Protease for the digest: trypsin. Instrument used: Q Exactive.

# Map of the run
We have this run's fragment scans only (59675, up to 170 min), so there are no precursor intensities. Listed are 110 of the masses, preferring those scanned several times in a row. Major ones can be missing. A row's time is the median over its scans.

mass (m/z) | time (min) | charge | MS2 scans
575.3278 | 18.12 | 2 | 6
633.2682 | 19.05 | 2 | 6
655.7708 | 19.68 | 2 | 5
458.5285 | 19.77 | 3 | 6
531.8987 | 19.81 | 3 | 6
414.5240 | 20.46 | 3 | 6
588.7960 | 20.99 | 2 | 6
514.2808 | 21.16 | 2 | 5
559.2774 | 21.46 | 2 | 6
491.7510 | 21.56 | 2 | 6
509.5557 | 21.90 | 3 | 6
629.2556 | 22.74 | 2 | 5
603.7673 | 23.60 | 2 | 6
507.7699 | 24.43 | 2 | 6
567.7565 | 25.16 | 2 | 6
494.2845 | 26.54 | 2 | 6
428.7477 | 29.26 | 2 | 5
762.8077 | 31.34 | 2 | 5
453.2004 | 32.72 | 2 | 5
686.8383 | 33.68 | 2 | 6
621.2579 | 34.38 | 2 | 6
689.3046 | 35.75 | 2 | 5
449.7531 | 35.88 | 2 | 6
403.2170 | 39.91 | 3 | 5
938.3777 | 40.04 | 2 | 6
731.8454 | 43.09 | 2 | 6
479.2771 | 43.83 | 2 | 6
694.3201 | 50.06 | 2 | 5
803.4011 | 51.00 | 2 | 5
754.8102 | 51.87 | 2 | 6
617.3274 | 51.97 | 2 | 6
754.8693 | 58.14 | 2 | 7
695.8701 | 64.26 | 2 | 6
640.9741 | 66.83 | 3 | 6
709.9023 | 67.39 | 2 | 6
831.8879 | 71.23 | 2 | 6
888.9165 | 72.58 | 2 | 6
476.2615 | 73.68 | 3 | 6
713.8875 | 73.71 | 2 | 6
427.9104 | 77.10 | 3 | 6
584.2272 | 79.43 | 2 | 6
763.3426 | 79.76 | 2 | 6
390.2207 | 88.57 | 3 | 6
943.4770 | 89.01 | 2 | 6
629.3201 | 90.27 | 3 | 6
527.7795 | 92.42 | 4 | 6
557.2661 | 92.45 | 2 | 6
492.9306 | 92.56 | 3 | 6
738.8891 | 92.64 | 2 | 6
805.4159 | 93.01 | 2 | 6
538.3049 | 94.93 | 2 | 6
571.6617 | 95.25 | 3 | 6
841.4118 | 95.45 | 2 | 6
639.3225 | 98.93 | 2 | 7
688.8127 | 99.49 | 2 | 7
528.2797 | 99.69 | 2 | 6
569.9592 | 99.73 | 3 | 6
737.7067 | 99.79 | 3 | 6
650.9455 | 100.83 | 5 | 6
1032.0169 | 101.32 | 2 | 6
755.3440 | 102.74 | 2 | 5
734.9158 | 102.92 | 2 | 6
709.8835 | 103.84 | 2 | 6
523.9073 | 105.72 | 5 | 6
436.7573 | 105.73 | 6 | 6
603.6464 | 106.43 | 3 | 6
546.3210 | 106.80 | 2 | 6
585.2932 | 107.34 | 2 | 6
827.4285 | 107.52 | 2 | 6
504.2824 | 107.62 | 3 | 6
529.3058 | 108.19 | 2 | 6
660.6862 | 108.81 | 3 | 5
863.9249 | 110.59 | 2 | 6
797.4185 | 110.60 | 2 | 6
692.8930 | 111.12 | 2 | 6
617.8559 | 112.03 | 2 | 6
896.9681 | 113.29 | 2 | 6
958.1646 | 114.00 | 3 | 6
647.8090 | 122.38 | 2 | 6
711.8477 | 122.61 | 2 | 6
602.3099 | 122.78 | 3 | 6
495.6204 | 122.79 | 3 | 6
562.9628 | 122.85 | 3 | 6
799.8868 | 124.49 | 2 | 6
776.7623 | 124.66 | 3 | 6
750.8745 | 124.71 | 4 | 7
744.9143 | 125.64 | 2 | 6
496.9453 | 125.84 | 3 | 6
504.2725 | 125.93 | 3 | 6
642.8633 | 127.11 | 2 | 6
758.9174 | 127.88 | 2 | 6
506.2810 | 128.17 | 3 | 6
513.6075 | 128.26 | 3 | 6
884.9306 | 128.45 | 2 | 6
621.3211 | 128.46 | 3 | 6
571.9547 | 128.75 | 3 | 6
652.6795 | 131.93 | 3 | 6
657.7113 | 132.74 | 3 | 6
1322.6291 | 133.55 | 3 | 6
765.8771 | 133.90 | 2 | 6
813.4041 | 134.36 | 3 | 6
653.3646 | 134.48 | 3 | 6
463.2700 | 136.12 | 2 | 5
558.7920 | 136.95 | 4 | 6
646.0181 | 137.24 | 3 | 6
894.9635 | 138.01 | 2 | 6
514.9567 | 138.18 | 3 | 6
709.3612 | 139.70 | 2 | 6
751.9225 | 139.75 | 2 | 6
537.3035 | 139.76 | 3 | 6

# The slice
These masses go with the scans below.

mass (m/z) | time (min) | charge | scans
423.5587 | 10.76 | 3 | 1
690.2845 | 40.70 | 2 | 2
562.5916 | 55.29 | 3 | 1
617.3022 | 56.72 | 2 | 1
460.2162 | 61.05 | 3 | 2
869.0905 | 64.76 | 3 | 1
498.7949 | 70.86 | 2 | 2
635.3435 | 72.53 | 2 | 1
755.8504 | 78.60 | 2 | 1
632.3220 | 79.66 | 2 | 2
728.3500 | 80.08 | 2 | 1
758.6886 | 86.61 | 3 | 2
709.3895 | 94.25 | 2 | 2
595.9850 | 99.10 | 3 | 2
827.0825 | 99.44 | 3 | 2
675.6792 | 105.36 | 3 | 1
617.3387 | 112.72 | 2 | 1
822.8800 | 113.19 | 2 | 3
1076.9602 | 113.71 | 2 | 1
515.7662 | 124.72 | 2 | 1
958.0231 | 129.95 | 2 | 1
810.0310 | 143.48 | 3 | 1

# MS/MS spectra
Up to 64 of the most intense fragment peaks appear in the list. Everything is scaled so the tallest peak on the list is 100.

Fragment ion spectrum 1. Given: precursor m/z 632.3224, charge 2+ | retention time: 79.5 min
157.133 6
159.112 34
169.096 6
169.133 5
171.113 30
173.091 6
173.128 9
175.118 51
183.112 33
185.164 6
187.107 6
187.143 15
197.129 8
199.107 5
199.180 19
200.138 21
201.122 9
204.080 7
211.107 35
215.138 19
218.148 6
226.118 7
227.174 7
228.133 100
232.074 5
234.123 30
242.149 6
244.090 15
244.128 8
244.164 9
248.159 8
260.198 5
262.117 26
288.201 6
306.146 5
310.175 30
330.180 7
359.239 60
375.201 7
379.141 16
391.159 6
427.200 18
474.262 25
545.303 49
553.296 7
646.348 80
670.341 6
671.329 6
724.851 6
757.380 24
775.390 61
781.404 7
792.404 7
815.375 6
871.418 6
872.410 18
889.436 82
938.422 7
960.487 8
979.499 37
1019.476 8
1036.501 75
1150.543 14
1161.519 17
Interpretation: LNFNETADAIR
Reliability: confident
Annotated peaks: 228.13 is b2; 889.44 is y8; 646.35 is y6; 1036.50 is y9; 775.39 is y7; 359.24 is y3; 175.12 is y1; 545.30 is y5; 211.11 is b2-NH3; 234.12 is NF-CO internal; 262.12 is NF internal; 474.26 is y4; 757.38 is y7-H2O; 200.14 is a2; 872.41 is y8-NH3; 244.09 is NE internal; 1150.54 is y10; 1019.48 is y9-NH3; 375.20 is b3; 288.20 is y2; 173.09 is TA internal; 391.16 is FNE internal; 871.42 is y8-H2O

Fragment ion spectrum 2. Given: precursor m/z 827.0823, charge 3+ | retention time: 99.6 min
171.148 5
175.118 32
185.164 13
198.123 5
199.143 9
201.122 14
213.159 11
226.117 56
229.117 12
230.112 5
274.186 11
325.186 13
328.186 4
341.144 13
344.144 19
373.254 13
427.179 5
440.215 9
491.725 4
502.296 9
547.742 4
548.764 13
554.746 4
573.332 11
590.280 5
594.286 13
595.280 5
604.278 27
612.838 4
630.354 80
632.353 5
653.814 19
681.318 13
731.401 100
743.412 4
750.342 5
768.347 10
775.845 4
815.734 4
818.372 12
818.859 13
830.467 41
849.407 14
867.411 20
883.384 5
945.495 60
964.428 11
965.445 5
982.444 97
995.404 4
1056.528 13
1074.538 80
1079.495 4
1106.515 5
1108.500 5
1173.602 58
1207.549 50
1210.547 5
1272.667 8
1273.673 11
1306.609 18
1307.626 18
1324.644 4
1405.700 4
Interpretation: VLDEHSSVDPQVVEDVTGAEVVR
Reliability: confident
Annotated peaks: 731.40 is y7; 982.44 is b9; 1074.54 is y10; 630.35 is y6; 945.50 is y9; 1173.60 is y11; 226.12 is PQ internal; 1207.55 is b11; 830.47 is y8; 175.12 is y1; 604.28 is b11++; 867.41 is b8; 344.14 is VED internal; 653.81 is b12++; 1306.61 is b12; 201.12 is VT internal; 849.41 is b8-H2O; 373.25 is y3; 1056.53 is y10-H2O; 185.16 is a2; 325.19 is PQV internal; 594.29 is b5; 341.14 is DPQ internal; 681.32 is b6; 229.12 is LD internal; 964.43 is b9-H2O; 573.33 is y5; 213.16 is b2; 1273.67 is y12 13C; 274.19 is y2; 768.35 is b7; 199.14 is VV internal; 440.22 is VDPQ internal; 502.30 is y4; 1272.67 is y12; 595.28 is b11-H2O++; 230.11 is TGA internal; 750.34 is b7-H2O; 171.15 is VV-CO internal; 198.12 is PQ-CO internal; 328.19 is b3; 491.73 is b9++; 1079.50 is b10; 1405.70 is b13

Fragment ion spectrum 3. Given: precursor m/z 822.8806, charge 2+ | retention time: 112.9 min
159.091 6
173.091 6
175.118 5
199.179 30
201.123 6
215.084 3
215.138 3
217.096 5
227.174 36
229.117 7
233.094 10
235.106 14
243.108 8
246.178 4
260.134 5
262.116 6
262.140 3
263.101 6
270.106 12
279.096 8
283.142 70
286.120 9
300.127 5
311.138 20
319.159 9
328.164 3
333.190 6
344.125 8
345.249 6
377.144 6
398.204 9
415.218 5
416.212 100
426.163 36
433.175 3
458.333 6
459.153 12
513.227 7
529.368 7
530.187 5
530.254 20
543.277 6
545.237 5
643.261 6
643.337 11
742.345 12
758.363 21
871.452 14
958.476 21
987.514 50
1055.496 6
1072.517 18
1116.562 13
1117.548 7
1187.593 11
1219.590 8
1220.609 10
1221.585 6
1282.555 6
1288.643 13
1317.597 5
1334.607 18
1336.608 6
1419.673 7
Interpretation: FYDFNSLNVEPGDK
Reliability: confident
Annotated peaks: 416.21 is y4; 283.14 is a2; 426.16 is b3; 758.36 is y7; 958.48 is y9; 311.14 is b2; 1072.52 is y10; 1334.61 is y12; 871.45 is y8; 235.11 is DF-CO internal; 270.11 is PGD internal; 398.20 is y4-H2O; 319.16 is y3; 279.10 is YD internal; 1219.59 is y11; 229.12 is VE internal; 263.10 is DF internal; 377.14 is DFN internal; 262.12 is FN internal; 1055.50 is y10-NH3; 201.12 is SL internal; 1317.60 is y12-NH3; 262.14 is y2

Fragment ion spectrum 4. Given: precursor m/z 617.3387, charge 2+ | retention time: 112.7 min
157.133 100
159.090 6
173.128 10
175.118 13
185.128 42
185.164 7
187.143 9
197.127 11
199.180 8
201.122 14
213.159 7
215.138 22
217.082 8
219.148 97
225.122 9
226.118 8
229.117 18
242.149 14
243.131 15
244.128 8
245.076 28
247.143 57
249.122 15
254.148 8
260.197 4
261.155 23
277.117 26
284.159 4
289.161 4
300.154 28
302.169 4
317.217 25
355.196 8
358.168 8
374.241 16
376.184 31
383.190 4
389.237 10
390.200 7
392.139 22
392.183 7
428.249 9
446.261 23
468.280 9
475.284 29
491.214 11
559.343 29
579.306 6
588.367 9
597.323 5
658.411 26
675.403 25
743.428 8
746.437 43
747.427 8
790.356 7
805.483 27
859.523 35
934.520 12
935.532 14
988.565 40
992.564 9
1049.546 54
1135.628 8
Interpretation: ALDEFVIEGIK
Reliability: confident
Annotated peaks: 157.13 is a2; 1049.55 is y9; 185.13 is b2; 376.18 is EFV internal; 559.34 is y5; 300.15 is b3; 805.48 is y7; 658.41 is y6; 317.22 is y3; 446.26 is y4; 934.52 is y8; 491.21 is DEFV internal; 428.25 is y4-H2O; 260.20 is y2

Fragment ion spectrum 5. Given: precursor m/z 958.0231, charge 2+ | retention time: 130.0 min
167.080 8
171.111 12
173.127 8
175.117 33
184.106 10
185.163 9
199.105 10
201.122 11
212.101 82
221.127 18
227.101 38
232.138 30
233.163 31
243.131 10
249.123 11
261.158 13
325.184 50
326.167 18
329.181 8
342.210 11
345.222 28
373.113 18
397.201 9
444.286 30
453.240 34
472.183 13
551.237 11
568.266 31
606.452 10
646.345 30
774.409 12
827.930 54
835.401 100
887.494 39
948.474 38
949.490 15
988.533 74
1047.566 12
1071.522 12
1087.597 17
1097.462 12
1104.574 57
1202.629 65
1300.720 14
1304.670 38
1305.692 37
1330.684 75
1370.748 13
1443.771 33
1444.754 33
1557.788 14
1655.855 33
Interpretation: FLPNLQDVTLQSDVLGR
Reliability: probable
Annotated peaks: 212.10 is PN internal; 1330.68 is y12; 988.53 is y9; 1202.63 is y11; 827.93 is y15++; 325.18 is LPN internal; 887.49 is y8; 453.24 is PNLQ internal; 175.12 is y1; 1443.77 is y13; 568.27 is PNLQD internal; 233.16 is a2; 444.29 is y4; 646.35 is y6; 232.14 is y2; 345.22 is y3; 1087.60 is y10; 949.49 is precursor-NH3++; 1557.79 is y14; 261.16 is b2; 774.41 is y7; 171.11 is LG internal; 201.12 is VT internal; 184.11 is PN-CO internal; 329.18 is LQS internal; 173.13 is VT-CO internal

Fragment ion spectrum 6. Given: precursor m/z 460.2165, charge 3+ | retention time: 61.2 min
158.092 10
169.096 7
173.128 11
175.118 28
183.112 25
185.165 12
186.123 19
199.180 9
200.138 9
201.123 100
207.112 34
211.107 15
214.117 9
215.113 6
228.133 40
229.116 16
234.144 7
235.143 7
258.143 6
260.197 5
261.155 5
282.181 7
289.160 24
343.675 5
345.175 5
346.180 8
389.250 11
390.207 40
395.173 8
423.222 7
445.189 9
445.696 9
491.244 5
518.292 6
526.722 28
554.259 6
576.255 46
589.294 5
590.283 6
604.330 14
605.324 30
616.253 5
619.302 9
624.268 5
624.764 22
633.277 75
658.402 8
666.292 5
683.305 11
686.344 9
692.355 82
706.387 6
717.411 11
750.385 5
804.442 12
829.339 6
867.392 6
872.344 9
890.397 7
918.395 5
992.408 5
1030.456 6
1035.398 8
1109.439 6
Interpretation: INVYYNEATGGR plus a sodium ion in place of a proton (+21.982 Da), site not determined
Reliability: probable
Annotated peaks: 633.28 is y11++; 576.26 is y10++; 390.21 is y4; 228.13 is b2; 526.72 is y9++; 175.12 is y1; 289.16 is y3; 624.76 is y11-NH3++; 211.11 is b2-NH3; 158.09 is y1-NH3; 200.14 is a2; 445.19 is y8++; 872.34 is y8-NH3; 890.40 is a7; 215.11 is y2-NH3; 624.27 is y11-H2O++; 918.40 is b7

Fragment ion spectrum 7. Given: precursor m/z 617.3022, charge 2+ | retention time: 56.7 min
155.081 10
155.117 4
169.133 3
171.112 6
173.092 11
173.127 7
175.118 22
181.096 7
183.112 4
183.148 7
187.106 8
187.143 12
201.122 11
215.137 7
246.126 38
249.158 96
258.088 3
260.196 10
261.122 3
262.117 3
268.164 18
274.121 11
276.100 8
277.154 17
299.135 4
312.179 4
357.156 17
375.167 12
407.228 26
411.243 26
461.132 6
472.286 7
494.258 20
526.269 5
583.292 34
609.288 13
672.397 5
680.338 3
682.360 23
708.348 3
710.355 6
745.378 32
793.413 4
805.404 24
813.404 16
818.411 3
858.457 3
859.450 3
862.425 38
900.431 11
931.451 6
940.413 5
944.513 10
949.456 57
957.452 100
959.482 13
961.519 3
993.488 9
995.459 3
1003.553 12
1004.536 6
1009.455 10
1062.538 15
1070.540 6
Interpretation: YIGSMVGDVHR
Reliability: probable
Annotated peaks: 957.45 is y9; 249.16 is a2; 583.29 is y5; 411.24 is y3; 682.36 is y6; 175.12 is y1; 277.15 is b2; 813.40 is y7; 375.17 is GSMV internal; 900.43 is y8; 276.10 is GSM internal; 1070.54 is y10; 526.27 is y4; 940.41 is y9-NH3; 312.18 is y2; 258.09 is GSM-H2O internal

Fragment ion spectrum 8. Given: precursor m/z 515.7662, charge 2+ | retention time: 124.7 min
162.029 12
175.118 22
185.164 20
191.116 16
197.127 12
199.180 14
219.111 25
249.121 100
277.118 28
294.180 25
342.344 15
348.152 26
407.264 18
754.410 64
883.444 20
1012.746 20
Interpretation: FEAFELFK
Reliability: confident
Annotated peaks: 249.12 is a2; 754.41 is y6; 277.12 is b2; 348.15 is b3; 219.11 is AF internal; 294.18 is y2; 883.44 is y7; 407.26 is y3; 191.12 is AF-CO internal

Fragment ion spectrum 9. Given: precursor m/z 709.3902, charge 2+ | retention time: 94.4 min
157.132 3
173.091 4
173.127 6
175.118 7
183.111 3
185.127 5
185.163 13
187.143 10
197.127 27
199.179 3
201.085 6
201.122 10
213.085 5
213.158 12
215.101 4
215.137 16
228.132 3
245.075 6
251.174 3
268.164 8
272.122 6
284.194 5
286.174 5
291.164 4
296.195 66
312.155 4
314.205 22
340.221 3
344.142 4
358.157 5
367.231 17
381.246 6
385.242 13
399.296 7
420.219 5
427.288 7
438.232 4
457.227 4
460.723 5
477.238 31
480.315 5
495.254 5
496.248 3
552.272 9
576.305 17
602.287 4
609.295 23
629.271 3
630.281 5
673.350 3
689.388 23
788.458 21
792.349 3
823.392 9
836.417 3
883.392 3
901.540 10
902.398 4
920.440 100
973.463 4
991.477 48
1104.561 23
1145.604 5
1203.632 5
Interpretation: LTVIAPDVGGGFGSK
Reliability: confident
Annotated peaks: 920.44 is y10; 296.20 is b3-H2O; 991.48 is y11; 477.24 is y5-H2O; 197.13 is b2-H2O; 1104.56 is y12; 609.30 is y7; 314.21 is b3; 215.14 is b2; 185.16 is VI-CO internal; 385.24 is TVIA internal; 213.16 is VI internal; 187.14 is a2; 201.12 is TV internal; 552.27 is y6; 823.39 is y9; 399.30 is a4; 427.29 is b4; 173.13 is TV-CO internal; 272.12 is DVG internal; 381.25 is VIAP internal; 495.25 is y5; 1203.63 is y13; 213.09 is PD internal; 284.19 is VIA internal; 460.72 is y10++; 185.13 is IA internal; 420.22 is y4-H2O; 480.32 is b5-H2O; 438.23 is y4; 312.16 is PDV internal; 973.46 is y11-H2O; 291.16 is y3; 215.10 is DV internal; 496.25 is y11++; 183.11 is TV-H2O internal; 157.13 is IA-CO internal

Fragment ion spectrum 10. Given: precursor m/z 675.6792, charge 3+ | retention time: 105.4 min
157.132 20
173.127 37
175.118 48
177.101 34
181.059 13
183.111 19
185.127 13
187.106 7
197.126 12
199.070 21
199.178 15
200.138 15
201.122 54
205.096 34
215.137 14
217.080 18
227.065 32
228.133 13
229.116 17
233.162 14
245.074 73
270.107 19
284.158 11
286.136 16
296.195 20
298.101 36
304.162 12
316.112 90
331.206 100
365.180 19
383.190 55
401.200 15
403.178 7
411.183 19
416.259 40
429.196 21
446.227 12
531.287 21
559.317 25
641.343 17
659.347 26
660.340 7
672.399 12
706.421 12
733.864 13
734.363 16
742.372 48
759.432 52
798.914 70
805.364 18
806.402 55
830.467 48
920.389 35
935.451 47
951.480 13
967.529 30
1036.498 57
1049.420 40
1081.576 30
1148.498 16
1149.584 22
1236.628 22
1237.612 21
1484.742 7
Interpretation: EDAIISDSLNHASIIDGVR
Reliability: confident
Annotated peaks: 331.21 is y3; 316.11 is b3; 245.07 is b2; 798.91 is y15++; 201.12 is IS internal; 759.43 is y7; 830.47 is y8; 742.37 is y14++; 175.12 is y1; 173.13 is IS-CO internal; 298.10 is b3-H2O; 227.07 is b2-H2O; 1081.58 is y10; 967.53 is y9; 559.32 is y5; 429.20 is b4; 157.13 is AI-CO internal; 411.18 is b4-H2O; 183.11 is IS-H2O internal; 217.08 is a2; 229.12 is ID internal; 641.34 is y12++; 286.14 is IDG internal; 200.14 is LN-CO internal; 401.20 is a4; 228.13 is LN internal; 185.13 is AI internal; 446.23 is y4; 672.40 is y6; 403.18 is ISDS internal

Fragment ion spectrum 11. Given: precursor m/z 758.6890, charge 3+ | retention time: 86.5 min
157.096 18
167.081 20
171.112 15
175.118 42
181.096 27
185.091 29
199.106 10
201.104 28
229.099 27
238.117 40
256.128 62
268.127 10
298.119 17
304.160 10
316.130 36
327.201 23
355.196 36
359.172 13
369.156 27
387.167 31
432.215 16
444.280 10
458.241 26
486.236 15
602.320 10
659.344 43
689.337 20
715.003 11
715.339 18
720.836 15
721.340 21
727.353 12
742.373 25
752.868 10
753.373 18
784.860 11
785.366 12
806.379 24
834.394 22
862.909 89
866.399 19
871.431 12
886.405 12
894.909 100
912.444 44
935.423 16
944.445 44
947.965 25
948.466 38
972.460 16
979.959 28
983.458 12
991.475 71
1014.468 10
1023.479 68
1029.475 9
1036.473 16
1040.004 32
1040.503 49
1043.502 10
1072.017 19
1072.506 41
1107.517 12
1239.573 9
Interpretation: not identified

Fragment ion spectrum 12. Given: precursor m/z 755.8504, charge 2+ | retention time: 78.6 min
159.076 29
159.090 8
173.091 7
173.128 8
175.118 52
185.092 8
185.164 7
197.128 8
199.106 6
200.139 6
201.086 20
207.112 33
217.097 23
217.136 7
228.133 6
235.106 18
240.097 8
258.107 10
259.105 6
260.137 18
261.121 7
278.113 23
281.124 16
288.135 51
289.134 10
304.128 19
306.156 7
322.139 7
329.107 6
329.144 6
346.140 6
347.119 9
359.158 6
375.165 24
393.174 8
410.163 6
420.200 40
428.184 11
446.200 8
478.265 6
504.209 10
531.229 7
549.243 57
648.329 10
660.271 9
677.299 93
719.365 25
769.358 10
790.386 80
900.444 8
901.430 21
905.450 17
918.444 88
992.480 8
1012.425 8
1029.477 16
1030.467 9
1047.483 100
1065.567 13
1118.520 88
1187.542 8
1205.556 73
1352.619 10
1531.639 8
Interpretation: ASFSAEQLQENMR
Reliability: confident
Annotated peaks: 1047.48 is y8; 677.30 is y5; 1118.52 is y9; 918.44 is y7; 790.39 is y6; 549.24 is y4; 175.12 is y1; 288.14 is b3-H2O; 420.20 is y3; 207.11 is SF-CO internal; 159.08 is b2; 375.17 is b4-H2O; 217.10 is SF-H2O internal; 201.09 is AE internal; 304.13 is SFS-H2O internal; 235.11 is SF internal; 1029.48 is y8-H2O; 289.13 is y2-NH3; 258.11 is EQ internal; 1352.62 is y11; 660.27 is y5-NH3; 240.10 is EQ-H2O internal; 446.20 is b5-H2O; 393.17 is b4; 306.16 is y2; 173.09 is AE-CO internal; 531.23 is y4-H2O; 322.14 is SFS internal; 329.14 is AEQ internal

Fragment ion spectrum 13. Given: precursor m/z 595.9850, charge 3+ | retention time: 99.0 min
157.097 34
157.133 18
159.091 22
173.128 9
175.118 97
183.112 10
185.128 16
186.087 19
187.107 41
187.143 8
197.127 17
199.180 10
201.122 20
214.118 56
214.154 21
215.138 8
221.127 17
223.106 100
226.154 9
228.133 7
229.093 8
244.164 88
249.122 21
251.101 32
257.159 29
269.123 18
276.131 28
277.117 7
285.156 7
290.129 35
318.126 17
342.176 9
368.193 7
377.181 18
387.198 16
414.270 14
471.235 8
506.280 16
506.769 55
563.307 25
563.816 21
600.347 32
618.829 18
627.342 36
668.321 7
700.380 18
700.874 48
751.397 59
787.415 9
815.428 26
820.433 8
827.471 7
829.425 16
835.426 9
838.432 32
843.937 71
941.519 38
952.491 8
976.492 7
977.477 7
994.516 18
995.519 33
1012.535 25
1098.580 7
Interpretation: VGGATFQIPMQIRPDR
Reliability: confident
Annotated peaks: 175.12 is y1; 843.94 is y15++; 751.40 is y12++; 214.12 is b3; 506.77 is y8++; 700.87 is y11++; 627.34 is y10++; 157.10 is b2; 257.16 is a4; 276.13 is FQ internal; 815.43 is y14++; 1012.54 is y8; 563.31 is y9++; 249.12 is TF internal; 186.09 is GGA internal; 377.18 is TFQ internal; 994.52 is y8-H2O; 618.83 is y10-NH3++; 700.38 is b13++; 221.13 is TF-CO internal; 387.20 is y3; 835.43 is y15-NH3++; 368.19 is b5-H2O; 285.16 is b4

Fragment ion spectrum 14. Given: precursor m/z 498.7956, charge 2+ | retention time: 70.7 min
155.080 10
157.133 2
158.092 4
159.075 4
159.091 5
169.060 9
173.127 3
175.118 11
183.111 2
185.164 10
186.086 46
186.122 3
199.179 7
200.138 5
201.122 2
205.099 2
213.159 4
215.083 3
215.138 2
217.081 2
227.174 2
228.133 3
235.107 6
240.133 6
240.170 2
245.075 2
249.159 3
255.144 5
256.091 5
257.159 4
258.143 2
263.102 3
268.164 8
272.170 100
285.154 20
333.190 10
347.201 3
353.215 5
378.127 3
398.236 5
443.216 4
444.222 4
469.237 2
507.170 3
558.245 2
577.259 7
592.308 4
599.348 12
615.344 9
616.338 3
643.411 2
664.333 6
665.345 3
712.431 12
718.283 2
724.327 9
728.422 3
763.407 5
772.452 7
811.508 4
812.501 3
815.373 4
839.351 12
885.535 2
Interpretation: ANVIVLDPR
Reliability: likely
Annotated peaks: 272.17 is y2; 186.09 is b2; 285.15 is b3; 599.35 is y5; 712.43 is y6; 175.12 is y1; 185.16 is VI-CO internal; 169.06 is b2-NH3; 398.24 is b4; 255.14 is y2-NH3; 257.16 is a3; 158.09 is a2; 213.16 is VI internal

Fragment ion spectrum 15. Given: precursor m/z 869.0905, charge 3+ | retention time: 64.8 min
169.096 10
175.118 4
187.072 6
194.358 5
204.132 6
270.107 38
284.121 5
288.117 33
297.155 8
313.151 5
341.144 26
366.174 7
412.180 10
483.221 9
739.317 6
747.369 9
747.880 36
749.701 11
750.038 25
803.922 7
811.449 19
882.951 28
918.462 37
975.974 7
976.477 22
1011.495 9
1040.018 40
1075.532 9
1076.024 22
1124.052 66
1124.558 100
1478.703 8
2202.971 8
Interpretation: ADATPAGADASALPGENAVDRPSAAGPR
Reliability: likely
Alternative assignments: ADTAPAGADASALPGENAVDRPSAAGPR - unlikely
Annotated peaks (best match): 1124.56 is y24++ 13C; 1124.05 is y24++; 1040.02 is y22++; 270.11 is DAT-H2O internal; 918.46 is y19++; 288.12 is DAT internal; 882.95 is y18++; 341.14 is b4-H2O; 811.45 is y8; 412.18 is PAGAD internal; 169.10 is PA internal; 1075.53 is y23++; 1011.50 is y21++; 483.22 is PAGADA internal; 747.37 is y15++; 297.16 is PAGA internal; 975.97 is b21++; 803.92 is y16++; 187.07 is b2; 284.12 is PGE internal; 175.12 is y1

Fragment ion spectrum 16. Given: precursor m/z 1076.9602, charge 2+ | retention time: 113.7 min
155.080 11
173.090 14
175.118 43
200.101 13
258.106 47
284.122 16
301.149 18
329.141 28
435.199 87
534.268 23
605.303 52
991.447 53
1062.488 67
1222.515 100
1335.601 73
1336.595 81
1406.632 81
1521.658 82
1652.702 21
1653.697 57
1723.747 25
Interpretation: TAQEAMDALC(cam)AEQEAVMER
Reliability: probable
Annotated peaks: 1222.52 is y10; 435.20 is y3; 1521.66 is y13; 1406.63 is y12; 1336.60 is y11 13C; 1335.60 is y11; 1062.49 is y9; 991.45 is y8; 605.30 is y5; 258.11 is QE internal; 175.12 is y1; 329.14 is AQE internal; 1723.75 is y15; 534.27 is y4; 1652.70 is y14; 301.15 is b3; 284.12 is b3-NH3; 173.09 is b2; 200.10 is AQ internal; 155.08 is b2-H2O

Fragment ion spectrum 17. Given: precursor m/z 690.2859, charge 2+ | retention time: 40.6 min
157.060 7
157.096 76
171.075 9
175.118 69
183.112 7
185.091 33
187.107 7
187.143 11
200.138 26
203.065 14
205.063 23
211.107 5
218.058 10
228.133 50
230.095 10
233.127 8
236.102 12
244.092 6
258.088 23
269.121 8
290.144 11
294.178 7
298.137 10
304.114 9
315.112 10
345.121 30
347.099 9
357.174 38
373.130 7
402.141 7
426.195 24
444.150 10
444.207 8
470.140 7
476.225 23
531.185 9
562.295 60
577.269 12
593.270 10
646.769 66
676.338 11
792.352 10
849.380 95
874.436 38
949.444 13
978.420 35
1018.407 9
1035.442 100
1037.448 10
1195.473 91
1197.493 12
Interpretation: SPC(cam)GEGTNTWDR
Reliability: confident
Annotated peaks: 1035.44 is y9; 849.38 is y7; 1195.47 is y10; 157.10 is a2; 175.12 is y1; 646.77 is y11++; 978.42 is y8; 185.09 is b2; 345.12 is b3; 476.23 is y3; 258.09 is PC(cam) internal; 577.27 is y4; 290.14 is y2; 315.11 is PC(cam)G internal; 792.35 is y6; 444.15 is PC(cam)GE internal; 218.06 is C(cam)G internal; 230.10 is PC(cam)-CO internal; 531.19 is b5; 1018.41 is y9-NH3; 347.10 is C(cam)GE internal; 402.14 is b4; 244.09 is GEG internal

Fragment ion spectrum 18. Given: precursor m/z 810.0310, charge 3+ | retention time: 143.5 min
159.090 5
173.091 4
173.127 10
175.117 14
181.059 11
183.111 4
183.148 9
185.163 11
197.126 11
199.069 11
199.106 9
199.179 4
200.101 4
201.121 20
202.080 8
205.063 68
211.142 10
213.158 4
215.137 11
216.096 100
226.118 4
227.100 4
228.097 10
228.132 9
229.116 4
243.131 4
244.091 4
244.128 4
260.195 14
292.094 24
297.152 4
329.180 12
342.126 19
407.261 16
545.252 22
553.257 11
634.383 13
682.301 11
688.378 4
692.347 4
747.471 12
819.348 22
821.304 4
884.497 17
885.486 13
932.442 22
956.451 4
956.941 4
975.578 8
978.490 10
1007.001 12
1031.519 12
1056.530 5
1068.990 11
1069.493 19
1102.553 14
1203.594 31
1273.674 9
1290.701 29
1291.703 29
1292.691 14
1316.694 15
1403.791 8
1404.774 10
Interpretation: M(ox)GSPEDMSNFITAVIHEGSFDK
Reliability: probable
Annotated peaks: 205.06 is b2; 1203.59 is y11; 292.09 is b3; 932.44 is y8; 819.35 is y7; 342.13 is PED internal; 1069.49 is y19++ 13C; 1316.69 is y12; 1102.55 is y10; 1031.52 is y9; 682.30 is y6; 553.26 is y5; 1068.99 is y19++; 228.10 is b3-CH4SO; 244.13 is y2-H2O

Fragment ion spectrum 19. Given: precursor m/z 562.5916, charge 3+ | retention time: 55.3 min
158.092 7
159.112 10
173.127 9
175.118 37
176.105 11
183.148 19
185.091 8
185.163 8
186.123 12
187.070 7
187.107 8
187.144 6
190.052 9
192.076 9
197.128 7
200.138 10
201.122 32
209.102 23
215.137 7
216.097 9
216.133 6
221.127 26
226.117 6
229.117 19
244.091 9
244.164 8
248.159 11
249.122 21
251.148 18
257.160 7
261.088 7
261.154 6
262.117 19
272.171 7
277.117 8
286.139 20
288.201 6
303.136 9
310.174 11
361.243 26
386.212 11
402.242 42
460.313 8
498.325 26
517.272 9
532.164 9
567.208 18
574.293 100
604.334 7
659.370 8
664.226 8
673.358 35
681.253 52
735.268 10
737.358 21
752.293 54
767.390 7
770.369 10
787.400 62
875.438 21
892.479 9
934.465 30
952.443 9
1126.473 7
Interpretation: AHDENNAFNVGDQVR
Reliability: confident
Annotated peaks: 574.29 is y5; 787.40 is y7; 752.29 is b7; 681.25 is b6; 402.24 is y3; 175.12 is y1; 673.36 is y6; 934.47 is y8; 209.10 is b2; 262.12 is FN internal; 567.21 is b5; 735.27 is b7-NH3; 770.37 is y7-NH3; 517.27 is y4; 216.10 is EN-CO internal; 244.09 is EN internal; 664.23 is b6-NH3; 158.09 is y1-NH3; 257.16 is y2-NH3

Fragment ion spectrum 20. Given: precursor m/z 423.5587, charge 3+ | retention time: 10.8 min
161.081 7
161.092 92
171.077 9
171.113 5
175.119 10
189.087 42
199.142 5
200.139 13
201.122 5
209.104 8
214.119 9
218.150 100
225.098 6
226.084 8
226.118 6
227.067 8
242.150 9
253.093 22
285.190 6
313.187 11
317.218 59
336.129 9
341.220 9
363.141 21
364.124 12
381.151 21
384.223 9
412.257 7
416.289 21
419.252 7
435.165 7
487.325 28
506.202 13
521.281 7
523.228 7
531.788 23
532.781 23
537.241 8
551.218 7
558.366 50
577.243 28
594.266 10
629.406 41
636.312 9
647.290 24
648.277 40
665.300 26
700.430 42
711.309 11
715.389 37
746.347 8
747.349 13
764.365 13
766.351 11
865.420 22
Interpretation: STQDHAAAAVVAK
Reliability: confident
Annotated peaks: 218.15 is y2; 161.09 is a2; 317.22 is y3; 558.37 is y6; 189.09 is b2; 700.43 is y8; 629.41 is y7; 487.33 is y5; 531.79 is y11-H2O++; 253.09 is DH internal; 381.15 is QDH internal; 416.29 is y4; 200.14 is y2-H2O; 711.31 is b7; 313.19 is AAAV internal; 171.08 is b2-H2O; 242.15 is AAV internal; 341.22 is AAVV internal; 214.12 is AAA internal; 209.10 is HA internal; 419.25 is y9++; 551.22 is b5-H2O; 225.10 is DH-CO internal; 201.12 is y2-NH3; 171.11 is AV internal

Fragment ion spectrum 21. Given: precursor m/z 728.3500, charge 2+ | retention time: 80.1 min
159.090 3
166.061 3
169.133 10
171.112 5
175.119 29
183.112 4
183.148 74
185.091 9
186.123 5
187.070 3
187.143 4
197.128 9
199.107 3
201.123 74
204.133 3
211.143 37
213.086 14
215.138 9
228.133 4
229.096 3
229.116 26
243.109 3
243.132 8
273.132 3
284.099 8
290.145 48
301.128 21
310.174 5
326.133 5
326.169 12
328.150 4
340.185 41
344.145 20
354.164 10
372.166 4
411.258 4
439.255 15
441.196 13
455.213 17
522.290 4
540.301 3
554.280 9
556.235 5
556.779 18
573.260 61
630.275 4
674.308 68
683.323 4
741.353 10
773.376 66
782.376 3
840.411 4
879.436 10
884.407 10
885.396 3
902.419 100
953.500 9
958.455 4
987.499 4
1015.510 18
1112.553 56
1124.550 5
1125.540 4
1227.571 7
Interpretation: DLDPIEVTPADDR
Reliability: confident
Annotated peaks: 902.42 is y8; 183.15 is PI-CO internal; 201.12 is a2; 674.31 is y6; 773.38 is y7; 573.26 is y5; 1112.55 is y10; 290.15 is y2; 340.19 is PIE internal; 211.14 is PI internal; 175.12 is y1; 229.12 is b2; 344.15 is b3; 1015.51 is y9; 556.78 is y10++; 455.21 is DPIE internal; 439.26 is LDPI internal; 213.09 is DP internal; 441.20 is b4; 326.17 is LDP internal; 884.41 is y8-H2O; 554.28 is b5; 185.09 is DP-CO internal; 215.14 is IE-CO internal; 243.13 is IE internal; 1227.57 is y11; 171.11 is TP-CO internal; 556.24 is y5-NH3; 326.13 is b3-H2O; 683.32 is b6; 187.07 is AD internal; 885.40 is y8-NH3; 540.30 is PIEVT internal; 199.11 is TP internal

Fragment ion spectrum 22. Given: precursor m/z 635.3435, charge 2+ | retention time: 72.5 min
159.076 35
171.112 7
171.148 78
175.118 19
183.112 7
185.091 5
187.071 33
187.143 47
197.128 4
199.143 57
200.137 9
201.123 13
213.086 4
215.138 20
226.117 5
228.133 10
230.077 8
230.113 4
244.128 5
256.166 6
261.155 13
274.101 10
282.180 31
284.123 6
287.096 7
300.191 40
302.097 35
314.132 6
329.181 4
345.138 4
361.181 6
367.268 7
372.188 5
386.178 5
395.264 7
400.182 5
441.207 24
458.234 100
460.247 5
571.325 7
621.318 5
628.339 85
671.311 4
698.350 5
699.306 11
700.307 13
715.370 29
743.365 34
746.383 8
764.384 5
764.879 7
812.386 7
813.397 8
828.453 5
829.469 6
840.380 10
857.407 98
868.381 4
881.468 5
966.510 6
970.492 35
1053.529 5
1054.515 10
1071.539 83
Interpretation: VVTLNDGLPGER
Reliability: confident
Annotated peaks: 458.23 is y4; 857.41 is y8; 628.34 is y6; 1071.54 is y10; 171.15 is a2; 199.14 is b2; 187.14 is TL-CO internal; 300.19 is b3; 970.49 is y9; 159.08 is GE-CO internal; 743.37 is y7; 187.07 is GE internal; 282.18 is b3-H2O; 441.21 is y4-NH3; 215.14 is TL internal; 175.12 is y1; 201.12 is VT internal; 1054.52 is y10-NH3; 840.38 is y8-NH3; 228.13 is LN internal; 200.14 is LN-CO internal; 230.08 is ND internal; 287.10 is NDG internal; 183.11 is VT-H2O internal; 171.11 is GL internal; 395.26 is b4-H2O; 361.18 is y3; 284.12 is PGE internal; 400.18 is LNDG internal; 372.19 is y7++; 1053.53 is y10-H2O; 197.13 is TL-H2O internal; 329.18 is TLN internal

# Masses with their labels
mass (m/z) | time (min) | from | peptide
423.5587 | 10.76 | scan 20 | STQDHAAAAVVAK
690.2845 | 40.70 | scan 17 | SPC(cam)GEGTNTWDR
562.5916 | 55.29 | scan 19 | AHDENNAFNVGDQVR
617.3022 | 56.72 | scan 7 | YIGSMVGDVHR
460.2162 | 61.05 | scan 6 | INVYYNEATGGR with a sodium ion in place of a proton (+21.982 Da) (unlocalised)
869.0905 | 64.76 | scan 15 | ADATPAGADASALPGENAVDRPSAAGPR (uncertain)
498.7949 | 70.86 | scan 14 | ANVIVLDPR (uncertain)
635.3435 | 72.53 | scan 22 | VVTLNDGLPGER
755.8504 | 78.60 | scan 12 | ASFSAEQLQENMR
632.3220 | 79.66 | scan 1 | LNFNETADAIR
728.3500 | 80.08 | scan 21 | DLDPIEVTPADDR
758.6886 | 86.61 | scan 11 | unassigned
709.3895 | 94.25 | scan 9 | LTVIAPDVGGGFGSK
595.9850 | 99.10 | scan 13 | VGGATFQIPMQIRPDR
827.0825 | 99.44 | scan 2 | VLDEHSSVDPQVVEDVTGAEVVR
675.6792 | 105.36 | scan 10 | EDAIISDSLNHASIIDGVR
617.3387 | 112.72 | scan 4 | ALDEFVIEGIK
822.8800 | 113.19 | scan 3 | FYDFNSLNVEPGDK
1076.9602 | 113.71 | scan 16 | TAQEAMDALC(cam)AEQEAVMER
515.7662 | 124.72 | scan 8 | FEAFELFK
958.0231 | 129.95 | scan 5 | FLPNLQDVTLQSDVLGR
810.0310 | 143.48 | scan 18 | M(ox)GSPEDMSNFITAVIHEGSFDK